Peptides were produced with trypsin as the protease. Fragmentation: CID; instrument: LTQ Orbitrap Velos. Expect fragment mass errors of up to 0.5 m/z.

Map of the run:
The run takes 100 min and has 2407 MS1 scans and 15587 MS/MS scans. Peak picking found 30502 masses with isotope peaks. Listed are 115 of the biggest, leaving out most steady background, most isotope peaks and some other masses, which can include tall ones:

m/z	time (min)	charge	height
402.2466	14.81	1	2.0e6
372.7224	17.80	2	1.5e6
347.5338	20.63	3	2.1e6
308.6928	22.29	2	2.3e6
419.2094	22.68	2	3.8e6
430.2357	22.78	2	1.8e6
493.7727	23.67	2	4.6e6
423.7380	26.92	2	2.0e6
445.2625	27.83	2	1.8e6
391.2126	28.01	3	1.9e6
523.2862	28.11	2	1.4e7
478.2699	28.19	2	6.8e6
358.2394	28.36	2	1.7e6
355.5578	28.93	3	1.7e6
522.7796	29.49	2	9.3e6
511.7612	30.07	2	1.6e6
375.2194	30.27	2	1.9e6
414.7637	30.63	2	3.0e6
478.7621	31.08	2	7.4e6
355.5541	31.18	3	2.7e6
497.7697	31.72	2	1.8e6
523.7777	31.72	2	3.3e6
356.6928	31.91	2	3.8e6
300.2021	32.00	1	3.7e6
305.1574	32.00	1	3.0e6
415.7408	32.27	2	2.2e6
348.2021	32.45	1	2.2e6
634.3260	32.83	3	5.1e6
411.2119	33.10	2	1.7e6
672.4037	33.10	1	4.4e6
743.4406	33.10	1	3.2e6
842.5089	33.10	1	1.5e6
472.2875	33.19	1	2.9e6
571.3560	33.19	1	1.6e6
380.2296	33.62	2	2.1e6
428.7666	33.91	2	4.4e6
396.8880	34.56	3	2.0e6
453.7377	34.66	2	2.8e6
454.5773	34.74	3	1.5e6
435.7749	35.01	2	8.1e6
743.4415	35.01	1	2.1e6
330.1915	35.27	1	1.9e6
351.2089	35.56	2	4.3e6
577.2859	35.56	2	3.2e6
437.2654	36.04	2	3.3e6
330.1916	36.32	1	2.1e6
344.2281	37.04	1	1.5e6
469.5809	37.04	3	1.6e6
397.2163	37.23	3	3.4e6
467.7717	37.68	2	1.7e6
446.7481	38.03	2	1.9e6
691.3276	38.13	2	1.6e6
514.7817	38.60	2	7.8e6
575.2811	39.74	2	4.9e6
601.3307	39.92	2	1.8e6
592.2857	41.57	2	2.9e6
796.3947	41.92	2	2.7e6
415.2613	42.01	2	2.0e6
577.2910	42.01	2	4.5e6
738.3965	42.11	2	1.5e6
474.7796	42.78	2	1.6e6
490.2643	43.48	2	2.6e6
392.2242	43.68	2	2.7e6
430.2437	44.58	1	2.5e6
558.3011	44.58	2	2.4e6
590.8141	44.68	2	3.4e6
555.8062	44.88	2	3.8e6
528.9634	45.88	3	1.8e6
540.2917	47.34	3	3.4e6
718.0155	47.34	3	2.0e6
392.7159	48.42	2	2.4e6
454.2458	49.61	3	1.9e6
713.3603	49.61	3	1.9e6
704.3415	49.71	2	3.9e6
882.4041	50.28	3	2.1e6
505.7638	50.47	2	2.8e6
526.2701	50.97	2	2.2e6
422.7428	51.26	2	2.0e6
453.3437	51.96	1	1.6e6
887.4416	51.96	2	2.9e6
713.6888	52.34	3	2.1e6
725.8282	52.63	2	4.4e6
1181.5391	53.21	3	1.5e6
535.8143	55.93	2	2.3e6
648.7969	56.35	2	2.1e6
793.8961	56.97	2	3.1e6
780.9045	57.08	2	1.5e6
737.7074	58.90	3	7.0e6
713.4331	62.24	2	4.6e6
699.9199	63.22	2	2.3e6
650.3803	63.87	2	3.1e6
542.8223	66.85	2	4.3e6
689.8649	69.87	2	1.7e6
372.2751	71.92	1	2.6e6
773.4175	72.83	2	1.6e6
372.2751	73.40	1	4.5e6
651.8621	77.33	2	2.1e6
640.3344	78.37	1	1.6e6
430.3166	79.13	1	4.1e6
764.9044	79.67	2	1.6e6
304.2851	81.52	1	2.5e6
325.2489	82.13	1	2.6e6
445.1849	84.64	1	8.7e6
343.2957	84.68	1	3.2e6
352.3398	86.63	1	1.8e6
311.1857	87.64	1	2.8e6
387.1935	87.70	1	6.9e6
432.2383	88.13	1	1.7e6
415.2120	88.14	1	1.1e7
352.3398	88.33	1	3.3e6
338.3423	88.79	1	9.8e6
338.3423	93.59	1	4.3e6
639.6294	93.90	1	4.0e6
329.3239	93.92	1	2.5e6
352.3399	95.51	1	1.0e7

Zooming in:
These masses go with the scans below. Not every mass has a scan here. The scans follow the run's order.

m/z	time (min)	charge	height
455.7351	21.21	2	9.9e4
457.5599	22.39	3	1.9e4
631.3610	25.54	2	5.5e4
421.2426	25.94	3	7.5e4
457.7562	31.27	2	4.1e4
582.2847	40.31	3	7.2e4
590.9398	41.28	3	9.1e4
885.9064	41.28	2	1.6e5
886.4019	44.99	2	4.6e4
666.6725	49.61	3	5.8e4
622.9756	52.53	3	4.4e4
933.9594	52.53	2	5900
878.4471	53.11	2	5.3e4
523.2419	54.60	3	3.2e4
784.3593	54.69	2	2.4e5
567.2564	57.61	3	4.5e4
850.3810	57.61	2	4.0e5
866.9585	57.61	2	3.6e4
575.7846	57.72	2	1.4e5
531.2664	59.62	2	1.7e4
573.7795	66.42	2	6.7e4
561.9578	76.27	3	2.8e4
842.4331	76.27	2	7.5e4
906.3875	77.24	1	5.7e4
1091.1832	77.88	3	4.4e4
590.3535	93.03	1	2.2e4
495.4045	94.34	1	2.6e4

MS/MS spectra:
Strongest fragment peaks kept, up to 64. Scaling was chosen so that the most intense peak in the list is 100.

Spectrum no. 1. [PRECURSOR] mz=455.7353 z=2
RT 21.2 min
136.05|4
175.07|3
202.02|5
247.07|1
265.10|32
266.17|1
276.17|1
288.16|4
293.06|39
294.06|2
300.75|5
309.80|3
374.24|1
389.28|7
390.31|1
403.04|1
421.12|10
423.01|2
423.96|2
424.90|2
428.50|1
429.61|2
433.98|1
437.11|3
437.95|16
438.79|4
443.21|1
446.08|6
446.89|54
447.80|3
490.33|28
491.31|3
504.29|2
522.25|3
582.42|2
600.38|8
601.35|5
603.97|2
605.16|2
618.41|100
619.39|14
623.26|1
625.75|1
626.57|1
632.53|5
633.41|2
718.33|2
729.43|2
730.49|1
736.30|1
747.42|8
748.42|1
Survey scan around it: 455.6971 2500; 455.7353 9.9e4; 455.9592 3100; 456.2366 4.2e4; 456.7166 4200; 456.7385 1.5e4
Peak assignments: {"175.07": "y1 +R", "389.28": "y3 +IT", "490.33": "y4 +T", "618.41": "y5 +Q", "309.80": "y5^2", "747.42": "y6 +E", "293.06": "b2 +YE", "421.12": "b3 +Q", "522.25": "b4 +T", "600.38": "y5-18", "265.10": "a2", "446.89": "precursor-18^2", "390.31": "y3+i", "491.31": "y4+i", "619.39": "y5+i", "748.42": "y6+i"}
Match: YEQTITR [very strong]

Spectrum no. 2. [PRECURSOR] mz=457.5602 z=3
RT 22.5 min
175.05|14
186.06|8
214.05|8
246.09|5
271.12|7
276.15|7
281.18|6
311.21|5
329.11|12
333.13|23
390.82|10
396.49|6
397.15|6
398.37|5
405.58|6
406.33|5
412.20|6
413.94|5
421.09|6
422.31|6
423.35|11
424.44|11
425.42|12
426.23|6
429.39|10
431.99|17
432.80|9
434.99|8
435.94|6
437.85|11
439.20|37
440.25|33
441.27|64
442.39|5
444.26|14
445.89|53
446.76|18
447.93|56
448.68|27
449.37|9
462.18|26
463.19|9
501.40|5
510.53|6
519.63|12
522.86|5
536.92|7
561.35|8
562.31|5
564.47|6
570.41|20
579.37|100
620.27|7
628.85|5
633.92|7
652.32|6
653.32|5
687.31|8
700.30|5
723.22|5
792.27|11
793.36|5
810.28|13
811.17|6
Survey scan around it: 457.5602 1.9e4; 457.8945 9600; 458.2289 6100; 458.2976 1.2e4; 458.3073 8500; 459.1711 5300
Peak assignments: {"175.05": "y1 +R", "246.09": "y2 +A", "333.13": "y3 +S", "462.18": "y4 +E", "561.35": "y5 +V", "522.86": "y10^2", "579.37": "y11^2 +I", "628.85": "y12^2 +V", "214.05": "b2 +NV", "723.22": "b7", "810.28": "b8 +S", "519.63": "b10^2 +VE", "444.26": "y4-18", "570.41": "y11-18^2", "792.27": "b8-18", "186.06": "a2", "463.19": "y4+i", "793.36": "b8-18+i", "811.17": "b8+i"}
Match: NVIHGSDSVESAR [very strong]

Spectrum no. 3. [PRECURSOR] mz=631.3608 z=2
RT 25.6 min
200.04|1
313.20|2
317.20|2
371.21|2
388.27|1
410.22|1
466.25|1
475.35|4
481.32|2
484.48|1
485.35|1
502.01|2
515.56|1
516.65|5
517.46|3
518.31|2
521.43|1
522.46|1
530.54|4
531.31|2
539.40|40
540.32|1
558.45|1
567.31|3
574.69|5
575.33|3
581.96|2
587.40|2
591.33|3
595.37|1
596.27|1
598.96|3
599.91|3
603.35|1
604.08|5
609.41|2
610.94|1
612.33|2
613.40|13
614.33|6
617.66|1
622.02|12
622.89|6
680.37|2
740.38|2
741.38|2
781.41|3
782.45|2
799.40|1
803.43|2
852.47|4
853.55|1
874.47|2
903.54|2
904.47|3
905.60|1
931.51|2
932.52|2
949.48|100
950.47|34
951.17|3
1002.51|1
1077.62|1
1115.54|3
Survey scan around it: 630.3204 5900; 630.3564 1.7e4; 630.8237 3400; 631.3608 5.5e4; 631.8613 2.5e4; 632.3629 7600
Peak assignments: {"781.41": "y6", "852.47": "y7 +A", "949.48": "y8 +P", "475.35": "y8^2", "539.40": "y9^2 +K", "1115.54": "b10", "931.51": "y8-18", "622.02": "precursor-18^2", "782.45": "y6+i", "853.55": "y7+i", "950.47": "y8+i"}
Match: LAKPATYEQIK [very strong]

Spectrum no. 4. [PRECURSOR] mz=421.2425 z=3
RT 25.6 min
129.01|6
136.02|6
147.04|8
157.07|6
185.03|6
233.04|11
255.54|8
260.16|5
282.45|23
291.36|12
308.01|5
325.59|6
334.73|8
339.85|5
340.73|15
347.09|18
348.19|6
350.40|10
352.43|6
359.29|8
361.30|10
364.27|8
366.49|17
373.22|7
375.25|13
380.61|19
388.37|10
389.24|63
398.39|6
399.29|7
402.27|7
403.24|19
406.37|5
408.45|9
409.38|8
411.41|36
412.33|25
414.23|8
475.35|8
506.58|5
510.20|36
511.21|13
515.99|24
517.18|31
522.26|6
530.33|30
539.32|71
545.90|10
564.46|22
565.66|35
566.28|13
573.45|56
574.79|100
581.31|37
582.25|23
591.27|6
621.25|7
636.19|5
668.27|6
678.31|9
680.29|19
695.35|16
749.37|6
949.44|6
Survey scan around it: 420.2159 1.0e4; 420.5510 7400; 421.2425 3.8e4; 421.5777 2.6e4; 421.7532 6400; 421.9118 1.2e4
Same neutral mass as scan 3, at another charge and at about the same time. The peaks in common include scan 3's y8, y8^2 and y9^2.
Peak assignments: {"147.04": "y1 +K", "260.16": "y2 +I", "388.37": "y3 +Q", "517.18": "y4 +E", "680.29": "y5 +Y", "340.73": "y5^2", "949.44": "y8 +PAT", "475.35": "y8^2", "539.32": "y9^2 +K", "574.79": "y10^2 +A", "185.03": "b2 +LA", "373.22": "b7^2", "129.01": "y1-18", "530.33": "y9-18^2", "364.27": "b7-18^2", "136.02": "Imm-Y"}
Match: LAKPATYEQIK [very strong]

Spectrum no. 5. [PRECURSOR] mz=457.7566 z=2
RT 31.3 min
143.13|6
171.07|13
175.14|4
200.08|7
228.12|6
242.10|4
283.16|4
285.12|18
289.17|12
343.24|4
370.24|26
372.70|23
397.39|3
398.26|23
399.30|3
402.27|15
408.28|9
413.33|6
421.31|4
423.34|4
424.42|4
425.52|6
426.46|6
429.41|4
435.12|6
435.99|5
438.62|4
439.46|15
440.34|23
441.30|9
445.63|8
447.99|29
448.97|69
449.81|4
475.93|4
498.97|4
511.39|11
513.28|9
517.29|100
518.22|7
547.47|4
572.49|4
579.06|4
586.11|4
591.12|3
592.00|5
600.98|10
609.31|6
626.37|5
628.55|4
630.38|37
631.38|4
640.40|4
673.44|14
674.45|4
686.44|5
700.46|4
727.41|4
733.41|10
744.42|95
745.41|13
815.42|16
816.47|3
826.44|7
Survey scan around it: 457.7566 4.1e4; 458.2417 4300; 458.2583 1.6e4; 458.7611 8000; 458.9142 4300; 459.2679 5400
Peak assignments: {"175.14": "y1 +R", "289.17": "y2 +N", "402.27": "y3 +I", "517.29": "y4 +D", "630.38": "y5 +I", "744.42": "y6 +N", "372.70": "y6^2", "815.42": "y7 +A", "408.28": "y7^2", "171.07": "b2 +VA", "285.12": "b3 +N", "398.26": "b4 +I", "513.28": "b5 +D", "626.37": "b6 +I", "727.41": "y6-17", "609.31": "b6-17", "143.13": "a2", "370.24": "a4", "448.97": "precursor-18^2", "399.30": "b4+i", "518.22": "y4+i", "631.38": "y5+i", "745.41": "y6+i", "816.47": "y7+i"}
Match: VANIDINR [very strong]

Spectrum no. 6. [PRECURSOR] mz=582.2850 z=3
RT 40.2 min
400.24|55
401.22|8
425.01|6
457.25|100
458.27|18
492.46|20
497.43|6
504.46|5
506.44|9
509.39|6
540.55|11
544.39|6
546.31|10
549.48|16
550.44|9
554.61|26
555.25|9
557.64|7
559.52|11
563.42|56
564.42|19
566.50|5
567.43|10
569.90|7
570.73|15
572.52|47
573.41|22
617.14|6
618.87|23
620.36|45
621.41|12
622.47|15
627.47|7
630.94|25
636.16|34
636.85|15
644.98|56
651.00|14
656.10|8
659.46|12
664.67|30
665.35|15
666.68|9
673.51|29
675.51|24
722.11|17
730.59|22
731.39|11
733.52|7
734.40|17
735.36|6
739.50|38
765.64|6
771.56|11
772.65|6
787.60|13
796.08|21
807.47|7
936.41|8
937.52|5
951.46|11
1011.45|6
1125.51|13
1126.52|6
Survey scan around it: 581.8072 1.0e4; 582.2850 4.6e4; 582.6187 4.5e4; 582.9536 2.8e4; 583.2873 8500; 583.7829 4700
Peak assignments: {"400.24": "y4", "457.25": "y5 +G", "620.36": "y6 +Y", "734.40": "y7 +N", "618.87": "y11^2", "675.51": "y12^2 +L", "739.50": "y13^2 +Q", "796.08": "y14^2 +I", "509.39": "b5", "733.52": "b7 +SH", "425.01": "b8^2 +N[Deamidated]", "1011.45": "b9 +Y", "506.44": "b9^2", "1125.51": "b10 +N", "644.98": "b11^2 +Y", "673.51": "b12^2 +G", "722.11": "b13^2 +P", "497.43": "b9-18^2", "563.42": "b10^2 or y15^3", "401.22": "y4+i", "458.27": "y5+i", "621.41": "y6+i", "735.36": "y7+i", "1126.52": "b10+i"}
Match: GPIQLSHN[Deamidated]YNYGPAGR [strong]

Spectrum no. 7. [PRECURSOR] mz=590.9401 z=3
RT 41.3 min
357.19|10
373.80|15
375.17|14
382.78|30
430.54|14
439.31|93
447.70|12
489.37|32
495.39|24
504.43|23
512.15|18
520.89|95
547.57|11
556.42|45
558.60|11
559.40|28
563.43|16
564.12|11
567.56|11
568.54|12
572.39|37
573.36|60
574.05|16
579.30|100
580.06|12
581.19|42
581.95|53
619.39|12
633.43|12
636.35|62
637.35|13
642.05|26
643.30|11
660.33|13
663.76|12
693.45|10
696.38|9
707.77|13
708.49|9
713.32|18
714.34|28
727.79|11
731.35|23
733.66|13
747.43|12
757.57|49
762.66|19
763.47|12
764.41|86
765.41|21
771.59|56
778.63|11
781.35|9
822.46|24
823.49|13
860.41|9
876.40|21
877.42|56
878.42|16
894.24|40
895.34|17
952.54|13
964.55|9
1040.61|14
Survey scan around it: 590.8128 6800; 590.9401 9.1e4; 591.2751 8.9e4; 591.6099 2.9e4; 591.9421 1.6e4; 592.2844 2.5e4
Peak assignments: {"375.17": "y3 +SLR", "489.37": "y4 +N", "636.35": "y5 +M[Oxidation]", "764.41": "y6 +Q", "382.78": "y6^2", "877.42": "y7 +L", "439.31": "y7^2", "1040.61": "y8 +Y", "520.89": "y8^2", "556.42": "y9^2 +A", "663.76": "y11^2 +NT", "727.79": "y12^2 +Q", "771.59": "y13^2 +S", "660.33": "b6", "731.35": "b7 +A", "894.24": "b8 +Y", "447.70": "b8^2", "504.43": "b9^2 +L", "568.54": "b10^2 +Q", "642.05": "b11^2 +M[Oxidation]", "747.43": "y6-17", "357.19": "y3-18 or b7-18^2", "559.40": "b5 or b10-18^2", "637.35": "y5+i", "765.41": "y6+i", "878.42": "y7+i", "895.34": "b8+i"}
Match: DNSQNTAYLQM[Oxidation]NSLR [very strong]

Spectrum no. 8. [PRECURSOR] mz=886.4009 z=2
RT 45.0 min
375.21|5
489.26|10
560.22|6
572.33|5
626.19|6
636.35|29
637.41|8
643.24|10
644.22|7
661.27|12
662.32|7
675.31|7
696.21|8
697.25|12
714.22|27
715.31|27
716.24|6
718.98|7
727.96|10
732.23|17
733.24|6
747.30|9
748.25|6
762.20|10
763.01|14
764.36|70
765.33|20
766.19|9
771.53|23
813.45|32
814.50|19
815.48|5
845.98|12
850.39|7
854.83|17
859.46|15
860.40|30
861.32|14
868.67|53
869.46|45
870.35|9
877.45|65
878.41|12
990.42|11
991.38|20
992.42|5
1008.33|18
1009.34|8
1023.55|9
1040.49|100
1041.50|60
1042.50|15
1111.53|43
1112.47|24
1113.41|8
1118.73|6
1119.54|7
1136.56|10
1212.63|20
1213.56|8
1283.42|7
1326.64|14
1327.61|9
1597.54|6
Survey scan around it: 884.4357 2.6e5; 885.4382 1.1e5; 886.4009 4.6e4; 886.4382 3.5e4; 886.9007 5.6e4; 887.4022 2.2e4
Compared with scan 7, the neutral mass is about 0.99 Da heavier. Recurring here: that scan's y3, y4, y5, y6, y8, y12^2 and y13^2.
Peak assignments: {"375.21": "y3 +SLR", "489.26": "y4 +N", "636.35": "y5 +M[Oxidation]", "764.36": "y6 +Q", "1040.49": "y8 +YL", "1111.53": "y9 +A", "1212.63": "y10 +T", "1326.64": "y11 +N", "727.96": "y12^2 +Q", "771.53": "y13^2 +S", "560.22": "b5", "661.27": "b6 +T", "732.23": "b7 +A", "1008.33": "b9 +YL", "1136.56": "b10 +Q", "1283.42": "b11 +M[Oxidation]", "1597.54": "b14 +NSL", "747.30": "y6-17", "859.46": "y7-18", "860.40": "y7-17", "1023.55": "y8-17", "718.98": "y12-18^2", "643.24": "b6-18", "714.22": "b7-18", "715.31": "b7-17", "990.42": "b9-18", "991.38": "b9-17", "1119.54": "b10-17", "637.41": "y5+i", "662.32": "b6+i", "716.24": "b7-17+i", "733.24": "b7+i", "765.33": "y6+i", "861.32": "y7-17+i", "992.42": "b9-17+i", "1009.34": "b9+i", "1041.50": "y8+i", "1112.47": "y9+i", "1213.56": "y10+i", "1327.61": "y11+i"}
Match: DN[Deamidated]SQNTAYLQM[Oxidation]NSLR [strong]; or DNSQ[Deamidated]NTAYLQM[Oxidation]NSLR [very weak]

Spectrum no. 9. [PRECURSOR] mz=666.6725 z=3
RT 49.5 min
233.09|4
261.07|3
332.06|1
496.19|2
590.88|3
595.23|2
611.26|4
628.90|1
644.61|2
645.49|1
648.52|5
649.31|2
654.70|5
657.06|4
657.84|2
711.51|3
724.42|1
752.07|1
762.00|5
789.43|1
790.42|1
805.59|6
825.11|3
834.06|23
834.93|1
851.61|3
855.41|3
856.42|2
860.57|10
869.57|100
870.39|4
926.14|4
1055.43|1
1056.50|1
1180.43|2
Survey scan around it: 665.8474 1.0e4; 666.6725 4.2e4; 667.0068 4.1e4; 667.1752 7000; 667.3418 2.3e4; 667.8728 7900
Peak assignments: {"496.19": "y4", "611.26": "y5 +D", "1180.43": "y10", "590.88": "y10^2", "654.70": "y11^2 +K", "711.51": "y12^2 +L", "762.00": "y13^2 +T", "805.59": "y14^2 +S", "834.06": "y15^2 +G", "869.57": "y16^2 +A", "926.14": "y17^2 +L", "261.07": "b2 +FL", "860.57": "y16-18^2", "233.09": "a2"}
Match: FLAGSTLKPEETIDYEGK [very strong]

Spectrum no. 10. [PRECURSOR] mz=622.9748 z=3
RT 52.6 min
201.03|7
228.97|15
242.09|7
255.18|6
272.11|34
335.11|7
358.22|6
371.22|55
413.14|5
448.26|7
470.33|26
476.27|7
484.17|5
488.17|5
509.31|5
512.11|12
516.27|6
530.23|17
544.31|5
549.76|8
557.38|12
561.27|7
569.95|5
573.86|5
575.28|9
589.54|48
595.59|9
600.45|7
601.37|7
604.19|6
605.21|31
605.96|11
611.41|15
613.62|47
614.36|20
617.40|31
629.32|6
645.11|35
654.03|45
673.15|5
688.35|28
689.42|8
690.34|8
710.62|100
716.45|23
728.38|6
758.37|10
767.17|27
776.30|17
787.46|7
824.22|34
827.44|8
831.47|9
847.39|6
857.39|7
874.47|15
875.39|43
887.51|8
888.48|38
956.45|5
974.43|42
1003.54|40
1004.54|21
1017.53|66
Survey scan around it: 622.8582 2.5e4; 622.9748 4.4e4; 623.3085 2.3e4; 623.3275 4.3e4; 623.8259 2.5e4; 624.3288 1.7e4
Peak assignments: {"413.14": "y3 +HTR", "654.03": "y10^2", "710.62": "y11^2 +L", "767.17": "y12^2 +L", "824.22": "y13^2 +N", "549.76": "y13^3", "335.11": "b3 +GYN", "448.26": "b4 +L", "561.27": "b5 +L", "787.46": "b7 +EP", "544.31": "b5-17", "589.54": "b10^2 or y9^2", "690.34": "y5 or b6", "617.40": "precursor-18^3"}
Match: GYNLLEPNIYNYHTR [very strong]

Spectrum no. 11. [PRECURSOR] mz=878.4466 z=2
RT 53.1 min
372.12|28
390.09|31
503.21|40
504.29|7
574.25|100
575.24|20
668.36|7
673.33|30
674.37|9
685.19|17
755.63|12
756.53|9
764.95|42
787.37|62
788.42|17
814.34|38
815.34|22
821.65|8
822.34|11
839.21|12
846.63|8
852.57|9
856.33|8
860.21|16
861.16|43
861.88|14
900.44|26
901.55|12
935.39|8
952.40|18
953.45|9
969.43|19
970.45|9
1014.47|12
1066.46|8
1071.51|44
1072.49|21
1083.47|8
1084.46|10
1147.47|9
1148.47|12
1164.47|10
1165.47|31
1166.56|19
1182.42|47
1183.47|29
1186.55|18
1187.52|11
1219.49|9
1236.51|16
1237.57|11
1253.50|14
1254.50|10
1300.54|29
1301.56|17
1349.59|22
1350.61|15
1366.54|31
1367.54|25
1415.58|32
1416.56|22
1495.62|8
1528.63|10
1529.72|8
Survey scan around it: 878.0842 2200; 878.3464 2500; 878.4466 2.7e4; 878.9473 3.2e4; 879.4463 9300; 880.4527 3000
Peak assignments: {"390.09": "y3 +ENK", "503.21": "y4 +I", "574.25": "y5 +A", "673.33": "y6 +V", "787.37": "y7 +N", "900.44": "y8 +L", "1014.47": "y9 +N", "1071.51": "y10 +G", "1186.55": "y11 +D", "1300.54": "y12 +N", "1415.58": "y13 +D", "1528.63": "y14 +I", "764.95": "y14^2", "821.65": "y15^2 +N", "685.19": "b6", "856.33": "b8 +GN", "969.43": "b9 +L", "1083.47": "b10 +N", "1182.42": "b11 +V", "1253.50": "b12 +A", "1366.54": "b13 +I", "1495.62": "b14 +E", "372.12": "y3-18", "668.36": "b6-17", "839.21": "b8-17", "952.40": "b9-17", "1066.46": "b10-17", "1164.47": "b11-18", "1165.47": "b11-17", "1236.51": "b12-17", "1349.59": "b13-17", "504.29": "y4+i", "575.24": "y5+i", "674.37": "y6+i", "788.42": "y7+i", "901.55": "y8+i", "953.45": "b9-17+i", "970.45": "b9+i", "1072.49": "y10+i", "1166.56": "b11-17+i", "1183.47": "b11+i", "1187.52": "y11+i", "1237.57": "b12-17+i", "1254.50": "b12+i", "1301.56": "y12+i", "1350.61": "b13-17+i", "1367.54": "b13+i", "1416.56": "y13+i", "1529.72": "y14+i"}
Match: INIDNDGNLNVAIENK [very strong]

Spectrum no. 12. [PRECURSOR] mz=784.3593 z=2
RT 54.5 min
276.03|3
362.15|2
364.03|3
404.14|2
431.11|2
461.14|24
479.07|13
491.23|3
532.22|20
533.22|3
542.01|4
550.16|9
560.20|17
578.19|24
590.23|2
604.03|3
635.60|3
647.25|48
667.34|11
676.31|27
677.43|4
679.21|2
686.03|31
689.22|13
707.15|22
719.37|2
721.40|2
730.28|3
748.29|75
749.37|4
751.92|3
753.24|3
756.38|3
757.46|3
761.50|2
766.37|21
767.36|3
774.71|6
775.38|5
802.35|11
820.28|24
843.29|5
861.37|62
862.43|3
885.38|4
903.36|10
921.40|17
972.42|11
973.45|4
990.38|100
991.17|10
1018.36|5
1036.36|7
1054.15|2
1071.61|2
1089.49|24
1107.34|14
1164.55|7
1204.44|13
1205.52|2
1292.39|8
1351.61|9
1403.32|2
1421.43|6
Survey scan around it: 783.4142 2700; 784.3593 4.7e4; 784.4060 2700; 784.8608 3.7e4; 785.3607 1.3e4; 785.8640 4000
Peak assignments: {"276.03": "y2 +EK", "404.14": "y3 +Q", "532.22": "y5 +AG", "647.25": "y6 +D", "748.29": "y7 +T", "861.37": "y8 +L", "431.11": "y8^2", "990.38": "y9 +E", "1089.49": "y10 +V", "1204.44": "y11 +D", "1351.61": "y12 +F", "676.31": "y12^2", "364.03": "b3 +SEF", "479.07": "b4 +D", "578.19": "b5 +V", "707.15": "b6 +E", "820.28": "b7 +L", "921.40": "b8 +T", "1036.36": "b9 +D", "1107.34": "b10 +A", "1164.55": "b11 +G", "1292.39": "b12 +Q", "1421.43": "b13 +E", "730.28": "y7-18", "843.29": "y8-18", "972.42": "y9-18", "1071.61": "y10-18", "667.34": "y12-18^2", "560.20": "b5-18", "689.22": "b6-18", "802.35": "b7-18", "903.36": "b8-18", "1018.36": "b9-18", "550.16": "a5", "679.21": "a6", "461.14": "y4 or b4-18", "775.38": "precursor-18^2", "533.22": "y5+i", "749.37": "y7+i", "862.43": "y8+i", "1205.52": "y11+i"}
Match: SEFDVELTDAGQEK [very strong]

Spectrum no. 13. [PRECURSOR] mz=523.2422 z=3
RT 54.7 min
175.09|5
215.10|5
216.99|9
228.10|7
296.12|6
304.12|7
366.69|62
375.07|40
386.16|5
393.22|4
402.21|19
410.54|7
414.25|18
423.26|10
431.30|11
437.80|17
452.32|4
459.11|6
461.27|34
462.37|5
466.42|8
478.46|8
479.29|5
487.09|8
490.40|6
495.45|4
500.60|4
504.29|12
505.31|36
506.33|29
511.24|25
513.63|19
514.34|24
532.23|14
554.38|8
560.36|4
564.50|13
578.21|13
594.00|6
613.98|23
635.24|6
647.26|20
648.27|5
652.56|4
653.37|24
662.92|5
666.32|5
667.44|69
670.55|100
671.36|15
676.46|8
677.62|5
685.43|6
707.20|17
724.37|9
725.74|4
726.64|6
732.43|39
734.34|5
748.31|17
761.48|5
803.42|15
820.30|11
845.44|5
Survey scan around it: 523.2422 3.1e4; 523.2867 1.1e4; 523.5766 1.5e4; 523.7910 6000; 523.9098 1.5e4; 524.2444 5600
Same neutral mass as scan 12, at another charge and at about the same time. Shared peaks include that scan's b5, b6, b7, y5, y6, y7, y8^2 and y12^2.
Peak assignments: {"532.23": "y5", "647.26": "y6 +D", "748.31": "y7 +T", "375.07": "y7^2", "431.30": "y8^2 +L", "676.46": "y12^2", "216.99": "b2 +SE", "578.21": "b5 +FDV", "707.20": "b6 +E", "820.30": "b7 +L", "554.38": "b10^2 +TDA", "386.16": "y3-18", "667.44": "y12-18^2", "461.27": "y4 or b8^2", "648.27": "y6+i"}
Match: SEFDVELTDAGQEK [very strong]

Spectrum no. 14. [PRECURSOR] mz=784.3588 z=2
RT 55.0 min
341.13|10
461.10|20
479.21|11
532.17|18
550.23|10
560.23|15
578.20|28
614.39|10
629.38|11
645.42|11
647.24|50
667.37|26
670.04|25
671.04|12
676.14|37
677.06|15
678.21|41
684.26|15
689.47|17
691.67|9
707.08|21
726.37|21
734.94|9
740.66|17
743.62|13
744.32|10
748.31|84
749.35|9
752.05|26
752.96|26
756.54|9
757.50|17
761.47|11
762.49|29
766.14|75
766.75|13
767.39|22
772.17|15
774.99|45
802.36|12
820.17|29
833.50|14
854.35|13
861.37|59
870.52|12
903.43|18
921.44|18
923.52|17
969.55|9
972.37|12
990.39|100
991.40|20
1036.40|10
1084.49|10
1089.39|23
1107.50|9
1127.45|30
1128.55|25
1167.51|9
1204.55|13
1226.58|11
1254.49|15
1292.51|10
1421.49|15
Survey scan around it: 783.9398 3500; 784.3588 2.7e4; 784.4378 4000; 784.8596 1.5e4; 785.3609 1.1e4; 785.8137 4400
Same precursor as scan 12 and at about the same time. Recurring here: that scan's b13, y5, y6, y7, y8, y9, y11 and y12^2.
Peak assignments: {"532.17": "y5", "647.24": "y6 +D", "748.31": "y7 +T", "861.37": "y8 +L", "990.39": "y9 +E", "1204.55": "y11 +DV", "676.14": "y12^2 +F", "479.21": "b4", "578.20": "b5 +V", "707.08": "b6 +E", "820.17": "b7 +L", "921.44": "b8 +T", "1036.40": "b9 +D", "1107.50": "b10 +A", "1292.51": "b12 +GQ", "1421.49": "b13 +E", "972.37": "y9-18", "560.23": "b5-18", "802.36": "b7-18", "903.43": "b8-18", "550.23": "a5", "461.10": "b4-18 or y4", "1089.39": "y10 or b10-18", "774.99": "precursor-18^2", "749.35": "y7+i", "991.40": "y9+i"}
Match: SEFDVELTDAGQEK [very strong]

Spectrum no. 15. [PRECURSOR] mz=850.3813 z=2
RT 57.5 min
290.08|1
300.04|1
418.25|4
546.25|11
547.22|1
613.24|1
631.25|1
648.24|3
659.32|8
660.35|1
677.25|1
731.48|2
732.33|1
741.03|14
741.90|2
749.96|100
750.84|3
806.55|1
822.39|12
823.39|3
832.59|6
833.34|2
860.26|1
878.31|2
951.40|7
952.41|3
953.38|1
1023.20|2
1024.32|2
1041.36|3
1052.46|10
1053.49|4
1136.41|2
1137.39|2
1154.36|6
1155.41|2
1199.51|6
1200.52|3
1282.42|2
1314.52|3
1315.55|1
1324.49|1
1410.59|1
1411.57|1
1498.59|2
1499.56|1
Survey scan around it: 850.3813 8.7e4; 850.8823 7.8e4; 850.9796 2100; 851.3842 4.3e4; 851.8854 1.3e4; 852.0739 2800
Peak assignments: {"290.08": "y2 +DR", "418.25": "y3 +Q", "546.25": "y4 +Q", "659.32": "y5 +I", "822.39": "y6 +Y", "951.40": "y7 +E", "1052.46": "y8 +T", "1199.51": "y9 +F", "1314.52": "y10 +D", "1498.59": "y12 +PS", "749.96": "y12^2", "648.24": "b6", "878.31": "b8 +TE", "1041.36": "b9 +Y", "1154.36": "b10 +I", "1282.42": "b11 +Q", "1410.59": "b12 +Q", "741.03": "y12-18^2", "860.26": "b8-18", "1136.41": "b10-18", "547.22": "y4+i", "660.35": "y5+i", "823.39": "y6+i", "952.41": "y7+i", "1053.49": "y8+i", "1155.41": "b10+i", "1200.52": "y9+i", "1315.55": "y10+i", "1499.56": "y12+i"}
Match: SNPSDFTEYIQQDR [very strong]

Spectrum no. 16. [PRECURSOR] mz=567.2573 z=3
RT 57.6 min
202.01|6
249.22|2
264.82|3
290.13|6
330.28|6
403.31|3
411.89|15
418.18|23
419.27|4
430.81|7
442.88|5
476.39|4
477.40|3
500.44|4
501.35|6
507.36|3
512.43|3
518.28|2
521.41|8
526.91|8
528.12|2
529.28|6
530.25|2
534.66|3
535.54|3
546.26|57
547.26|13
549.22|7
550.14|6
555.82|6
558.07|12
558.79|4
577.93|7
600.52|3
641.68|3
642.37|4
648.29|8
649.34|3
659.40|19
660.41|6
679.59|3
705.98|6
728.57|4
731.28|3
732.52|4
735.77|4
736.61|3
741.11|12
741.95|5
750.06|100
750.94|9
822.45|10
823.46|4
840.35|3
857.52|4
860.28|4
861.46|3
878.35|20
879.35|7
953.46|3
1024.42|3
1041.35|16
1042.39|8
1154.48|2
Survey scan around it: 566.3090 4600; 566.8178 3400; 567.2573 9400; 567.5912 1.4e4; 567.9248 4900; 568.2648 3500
Same neutral mass as scan 15, in a different charge state and at about the same time. The peaks in common include that scan's b9, b10, y2, y3, y4, y5, y6 and y12^2.
Peak assignments: {"290.13": "y2 +DR", "418.18": "y3 +Q", "546.26": "y4 +Q", "659.40": "y5 +I", "822.45": "y6 +Y", "411.89": "y6^2", "476.39": "y7^2 +E", "526.91": "y8^2 +T", "600.52": "y9^2 +F", "750.06": "y12^2 +PSD", "202.01": "b2 +SN", "648.29": "b6", "878.35": "b8 +TE", "1041.35": "b9 +Y", "1154.48": "b10 +I", "529.28": "y4-17", "741.11": "y12-18^2", "731.28": "b7-18", "1024.42": "b9-17", "419.27": "y3+i", "530.25": "y4-17+i", "547.26": "y4+i", "649.34": "b6+i", "660.41": "y5+i", "823.46": "y6+i", "879.35": "b8+i", "1042.39": "b9+i"}
Match: SNPSDFTEYIQQDR [very strong]

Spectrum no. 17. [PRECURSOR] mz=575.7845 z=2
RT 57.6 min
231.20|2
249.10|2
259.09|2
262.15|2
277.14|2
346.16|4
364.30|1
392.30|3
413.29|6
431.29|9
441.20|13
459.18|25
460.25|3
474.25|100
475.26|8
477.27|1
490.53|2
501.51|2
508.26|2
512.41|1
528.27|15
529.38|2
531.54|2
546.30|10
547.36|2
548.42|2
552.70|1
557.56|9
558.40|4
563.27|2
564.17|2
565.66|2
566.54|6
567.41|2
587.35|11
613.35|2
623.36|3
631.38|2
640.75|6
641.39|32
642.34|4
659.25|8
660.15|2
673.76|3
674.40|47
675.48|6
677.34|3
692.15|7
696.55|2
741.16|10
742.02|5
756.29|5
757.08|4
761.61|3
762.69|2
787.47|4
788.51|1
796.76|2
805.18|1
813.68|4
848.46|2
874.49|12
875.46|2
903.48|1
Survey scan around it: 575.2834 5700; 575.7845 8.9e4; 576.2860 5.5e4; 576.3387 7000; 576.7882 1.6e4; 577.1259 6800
Peak assignments: {"262.15": "y2 +DK", "474.25": "y4 +PD", "587.35": "y5 +I", "674.40": "y6 +S", "787.47": "y7 +I", "874.49": "y8 +S", "277.14": "b2 +EF", "564.17": "b5 +SIS", "677.34": "b6 +I", "346.16": "b3-18", "459.18": "b4-18", "546.30": "b5-18", "475.26": "y4+i", "547.36": "b5-18+i", "675.48": "y6+i", "788.51": "y7+i", "875.46": "y8+i"}
Match: EFSISIPDDK [very strong]

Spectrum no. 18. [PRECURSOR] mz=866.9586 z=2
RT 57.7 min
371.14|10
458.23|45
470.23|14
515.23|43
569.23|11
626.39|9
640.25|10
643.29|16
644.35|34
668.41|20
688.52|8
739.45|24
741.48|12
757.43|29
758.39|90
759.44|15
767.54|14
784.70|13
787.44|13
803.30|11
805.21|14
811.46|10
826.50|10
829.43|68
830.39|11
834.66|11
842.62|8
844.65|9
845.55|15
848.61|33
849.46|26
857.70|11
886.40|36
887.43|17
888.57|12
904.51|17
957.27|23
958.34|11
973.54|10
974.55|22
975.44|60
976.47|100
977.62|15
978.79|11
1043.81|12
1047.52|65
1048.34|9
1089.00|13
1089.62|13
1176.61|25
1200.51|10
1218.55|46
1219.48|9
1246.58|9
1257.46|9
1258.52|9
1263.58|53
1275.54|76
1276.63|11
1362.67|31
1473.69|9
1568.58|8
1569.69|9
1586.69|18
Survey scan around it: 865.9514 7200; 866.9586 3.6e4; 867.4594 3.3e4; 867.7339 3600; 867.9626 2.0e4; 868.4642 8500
Peak assignments: {"458.23": "y4", "515.23": "y5 +G", "644.35": "y6 +E", "758.39": "y7 +N", "829.43": "y8 +A", "976.47": "y9 +F", "1047.52": "y10 +A", "1176.61": "y11 +E", "1263.58": "y12 +S", "1362.67": "y13 +V", "371.14": "b4", "470.23": "b5 +V", "757.43": "b8 +SEA", "904.51": "b9 +F", "975.44": "b10 +A", "1089.62": "b11 +N", "1218.55": "b12 +E", "1275.54": "b13 +G", "1473.69": "b15 +PT", "1586.69": "b16 +L", "626.39": "y6-18", "1246.58": "y12-17", "668.41": "b7-18", "739.45": "b8-18", "886.40": "b9-18", "1200.51": "b12-18", "1258.52": "b13-17", "1569.69": "b16-17", "759.44": "y7+i", "830.39": "y8+i", "887.43": "b9-18+i", "977.62": "y9+i", "1048.34": "y10+i", "1219.48": "b12+i", "1276.63": "b13+i"}
Match: ASLVVSEAFANEGPTLK [very strong]

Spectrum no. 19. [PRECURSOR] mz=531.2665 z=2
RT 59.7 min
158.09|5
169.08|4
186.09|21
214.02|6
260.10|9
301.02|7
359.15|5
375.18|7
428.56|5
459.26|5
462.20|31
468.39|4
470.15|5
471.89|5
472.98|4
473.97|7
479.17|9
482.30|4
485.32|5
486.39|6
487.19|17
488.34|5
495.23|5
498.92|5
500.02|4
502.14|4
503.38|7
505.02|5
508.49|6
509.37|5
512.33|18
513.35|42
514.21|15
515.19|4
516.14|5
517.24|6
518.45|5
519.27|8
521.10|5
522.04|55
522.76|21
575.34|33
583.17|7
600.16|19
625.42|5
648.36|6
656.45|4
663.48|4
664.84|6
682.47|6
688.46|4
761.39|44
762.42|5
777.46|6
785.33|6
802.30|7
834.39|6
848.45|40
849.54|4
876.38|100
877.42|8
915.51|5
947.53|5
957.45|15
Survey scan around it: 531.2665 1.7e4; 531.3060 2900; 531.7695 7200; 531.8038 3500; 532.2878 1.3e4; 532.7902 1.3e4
Peak assignments: {"260.10": "y2 +LK", "375.18": "y3 +D", "462.20": "y4 +S", "575.34": "y5 +L", "761.39": "y6 +W", "876.38": "y7 +D", "947.53": "y8 +A", "186.09": "b2 +NA", "301.02": "b3 +D", "487.19": "b4 +W", "600.16": "b5 +L", "802.30": "b7 +SD", "915.51": "b8 +L", "169.08": "b2-17", "470.15": "b4-17", "583.17": "b5-17", "785.33": "b7-17", "158.09": "a2", "522.04": "precursor-18^2", "488.34": "b4+i", "762.42": "y6+i", "877.42": "y7+i"}
Match: NADWLSDLK [very strong]

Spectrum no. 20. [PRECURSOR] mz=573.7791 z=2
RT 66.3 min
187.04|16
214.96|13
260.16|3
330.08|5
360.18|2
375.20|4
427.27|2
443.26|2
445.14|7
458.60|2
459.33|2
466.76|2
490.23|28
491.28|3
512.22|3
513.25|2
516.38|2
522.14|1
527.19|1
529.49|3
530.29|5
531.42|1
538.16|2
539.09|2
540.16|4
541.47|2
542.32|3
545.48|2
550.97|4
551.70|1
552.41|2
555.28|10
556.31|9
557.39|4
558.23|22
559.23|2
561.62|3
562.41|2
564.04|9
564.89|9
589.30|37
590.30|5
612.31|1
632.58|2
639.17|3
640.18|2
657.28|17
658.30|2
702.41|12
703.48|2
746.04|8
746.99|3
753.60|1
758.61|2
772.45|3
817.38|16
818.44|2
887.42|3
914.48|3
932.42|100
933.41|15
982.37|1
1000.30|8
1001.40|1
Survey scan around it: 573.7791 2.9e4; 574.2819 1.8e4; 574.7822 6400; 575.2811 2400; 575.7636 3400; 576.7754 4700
Peak assignments: {"260.16": "y2 +IK", "375.20": "y3 +D", "490.23": "y4 +D", "589.30": "y5 +V", "702.41": "y6 +L", "817.38": "y7 +D", "932.42": "y8 +D", "466.76": "y8^2", "214.96": "b2 +DV", "330.08": "b3 +D", "445.14": "b4 +D", "558.23": "b5 +L", "657.28": "b6 +V", "772.45": "b7 +D", "887.42": "b8 +D", "1000.30": "b9 +I", "914.48": "y8-18", "540.16": "b5-18", "639.17": "b6-18", "187.04": "a2", "530.29": "a5", "564.89": "precursor-18^2", "491.28": "y4+i", "559.23": "b5+i", "590.30": "y5+i", "640.18": "b6-18+i", "658.30": "b6+i", "703.48": "y6+i", "818.44": "y7+i", "933.41": "y8+i", "1001.40": "b9+i"}
Match: DVDDLVDDIK [very strong]

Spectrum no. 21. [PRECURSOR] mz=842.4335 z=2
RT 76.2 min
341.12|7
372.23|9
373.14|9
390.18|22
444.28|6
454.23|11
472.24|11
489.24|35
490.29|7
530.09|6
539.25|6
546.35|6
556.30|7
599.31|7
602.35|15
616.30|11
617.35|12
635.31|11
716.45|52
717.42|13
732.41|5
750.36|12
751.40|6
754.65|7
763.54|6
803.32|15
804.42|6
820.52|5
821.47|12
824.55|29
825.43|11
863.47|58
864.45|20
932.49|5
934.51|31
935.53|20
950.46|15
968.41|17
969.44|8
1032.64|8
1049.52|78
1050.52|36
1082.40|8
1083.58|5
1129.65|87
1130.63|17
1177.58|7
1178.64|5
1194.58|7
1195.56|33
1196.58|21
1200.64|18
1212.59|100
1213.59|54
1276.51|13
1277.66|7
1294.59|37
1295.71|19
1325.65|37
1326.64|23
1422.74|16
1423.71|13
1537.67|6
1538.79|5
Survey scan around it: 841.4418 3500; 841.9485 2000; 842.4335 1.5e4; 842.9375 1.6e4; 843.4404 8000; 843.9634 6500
Peak assignments: {"390.18": "y3 +QDK", "489.24": "y4 +V", "602.35": "y5 +I", "716.45": "y6 +N", "863.47": "y7 +F", "934.51": "y8 +A", "1049.52": "y9 +D", "1212.59": "y10 +Y", "1325.65": "y11 +L", "763.54": "y13^2 +SI", "472.24": "b5", "635.31": "b6 +Y", "750.36": "b7 +D", "821.47": "b8 +A", "968.41": "b9 +F", "1082.40": "b10 +N", "1195.56": "b11 +I", "1294.59": "b12 +V", "1422.74": "b13 +Q", "1537.67": "b14 +D", "372.23": "y3-18", "373.14": "y3-17", "1032.64": "y9-17", "1194.58": "y10-18", "341.12": "b4-18", "454.23": "b5-18", "617.35": "b6-18", "732.41": "b7-18", "803.32": "b8-18", "950.46": "b9-18", "1177.58": "b11-18", "444.28": "a5", "490.29": "y4+i", "717.42": "y6+i", "751.40": "b7+i", "864.45": "y7+i", "935.53": "y8+i", "969.44": "b9+i", "1050.52": "y9+i", "1083.58": "b10+i", "1196.58": "b11+i", "1213.59": "y10+i", "1295.71": "b12+i", "1326.64": "y11+i", "1423.71": "b13+i", "1538.79": "b14+i"}
Match: ASSILYDAFNIVQDK [very strong]

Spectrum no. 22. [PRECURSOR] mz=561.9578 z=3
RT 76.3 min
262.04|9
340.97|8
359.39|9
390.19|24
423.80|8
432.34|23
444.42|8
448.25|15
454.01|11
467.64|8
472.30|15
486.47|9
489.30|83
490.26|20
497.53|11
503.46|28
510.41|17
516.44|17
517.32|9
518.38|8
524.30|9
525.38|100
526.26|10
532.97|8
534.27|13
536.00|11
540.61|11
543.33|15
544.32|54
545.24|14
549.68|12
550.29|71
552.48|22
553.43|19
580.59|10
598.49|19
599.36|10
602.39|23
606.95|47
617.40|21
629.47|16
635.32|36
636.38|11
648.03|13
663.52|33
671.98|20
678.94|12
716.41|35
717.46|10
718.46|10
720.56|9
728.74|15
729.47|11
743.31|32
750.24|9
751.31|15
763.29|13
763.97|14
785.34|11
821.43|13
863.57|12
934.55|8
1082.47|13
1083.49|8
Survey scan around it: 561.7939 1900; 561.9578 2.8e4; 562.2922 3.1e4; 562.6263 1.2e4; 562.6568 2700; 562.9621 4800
Same neutral mass as scan 21, at another charge and at about the same time. Recurring here: that scan's b8, b10, y3, y4, y5, y6, y7 and y8.
Peak assignments: {"262.04": "y2 +DK", "390.19": "y3 +Q", "489.30": "y4 +V", "602.39": "y5 +I", "716.41": "y6 +N", "863.57": "y7 +F", "432.34": "y7^2", "934.55": "y8 +A", "525.38": "y9^2 +D", "606.95": "y10^2 +Y", "663.52": "y11^2 +L", "472.30": "b5", "635.32": "b6 +Y", "821.43": "b8 +DA", "1082.47": "b10 +FN", "648.03": "b12^2 +IV", "532.97": "b10-18^2", "490.26": "y4+i", "636.38": "b6+i", "717.46": "y6+i", "1083.49": "b10+i"}
Match: ASSILYDAFNIVQDK [very strong]

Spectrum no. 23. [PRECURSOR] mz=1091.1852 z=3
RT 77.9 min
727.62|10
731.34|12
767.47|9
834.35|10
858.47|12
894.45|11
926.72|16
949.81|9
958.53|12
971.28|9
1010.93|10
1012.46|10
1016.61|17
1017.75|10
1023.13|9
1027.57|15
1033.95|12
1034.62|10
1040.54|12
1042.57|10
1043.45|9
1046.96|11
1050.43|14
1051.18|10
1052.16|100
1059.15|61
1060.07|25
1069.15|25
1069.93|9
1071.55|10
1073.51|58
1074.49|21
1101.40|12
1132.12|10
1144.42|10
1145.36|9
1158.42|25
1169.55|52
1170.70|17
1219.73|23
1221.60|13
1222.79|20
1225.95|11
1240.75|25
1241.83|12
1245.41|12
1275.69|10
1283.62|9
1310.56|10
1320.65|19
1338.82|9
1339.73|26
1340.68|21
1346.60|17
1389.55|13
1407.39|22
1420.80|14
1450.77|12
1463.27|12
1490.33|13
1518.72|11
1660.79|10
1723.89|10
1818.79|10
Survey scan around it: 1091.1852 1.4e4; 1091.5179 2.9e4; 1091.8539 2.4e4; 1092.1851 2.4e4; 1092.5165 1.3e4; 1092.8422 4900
Peak assignments: {"1144.42": "y8", "1245.41": "y9 +T", "1346.60": "y10 +T", "1818.79": "y14", "1016.61": "y16^2 +VN", "1052.16": "y17^2 +A", "1101.40": "y18^2 +V", "1158.42": "y19^2 +L", "1169.55": "b11", "1240.75": "b12 +A", "1339.73": "b13 +V", "727.62": "b14^2 +N", "834.35": "y6-18", "1407.39": "b25-18^2", "1222.79": "y20^2 or b12-18", "1145.36": "y8+i", "1170.70": "b11+i", "1241.83": "b12+i", "1340.68": "b13+i"}
Match: VALQSDDVELVAVNDPFITTEYM[Oxidation]TYM[Oxidation]FK [strong]

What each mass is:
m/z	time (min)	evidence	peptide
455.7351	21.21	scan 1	YEQTITR
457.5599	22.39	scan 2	NVIHGSDSVESAR
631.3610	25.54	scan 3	LAKPATYEQIK
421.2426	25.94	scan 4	LAKPATYEQIK
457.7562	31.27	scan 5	VANIDINR
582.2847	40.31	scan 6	GPIQLSHN[Deamidated]YNYGPAGR
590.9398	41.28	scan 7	DNSQNTAYLQM[Oxidation]NSLR
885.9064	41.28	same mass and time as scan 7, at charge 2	DNSQNTAYLQM[Oxidation]NSLR
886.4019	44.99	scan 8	DN[Deamidated]SQNTAYLQM[Oxidation]NSLR (site uncertain)
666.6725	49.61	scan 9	FLAGSTLKPEETIDYEGK
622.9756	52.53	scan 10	GYNLLEPNIYNYHTR
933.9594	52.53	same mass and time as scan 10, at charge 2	GYNLLEPNIYNYHTR
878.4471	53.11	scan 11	INIDNDGNLNVAIENK
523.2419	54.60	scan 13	SEFDVELTDAGQEK
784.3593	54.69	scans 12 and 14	SEFDVELTDAGQEK
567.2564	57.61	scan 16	SNPSDFTEYIQQDR
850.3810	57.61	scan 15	SNPSDFTEYIQQDR
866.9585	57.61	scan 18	ASLVVSEAFANEGPTLK
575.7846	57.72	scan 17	EFSISIPDDK
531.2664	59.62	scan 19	NADWLSDLK
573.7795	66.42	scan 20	DVDDLVDDIK
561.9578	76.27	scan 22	ASSILYDAFNIVQDK
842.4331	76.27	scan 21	ASSILYDAFNIVQDK
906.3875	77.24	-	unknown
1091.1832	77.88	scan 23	VALQSDDVELVAVNDPFITTEYM[Oxidation]TYM[Oxidation]FK
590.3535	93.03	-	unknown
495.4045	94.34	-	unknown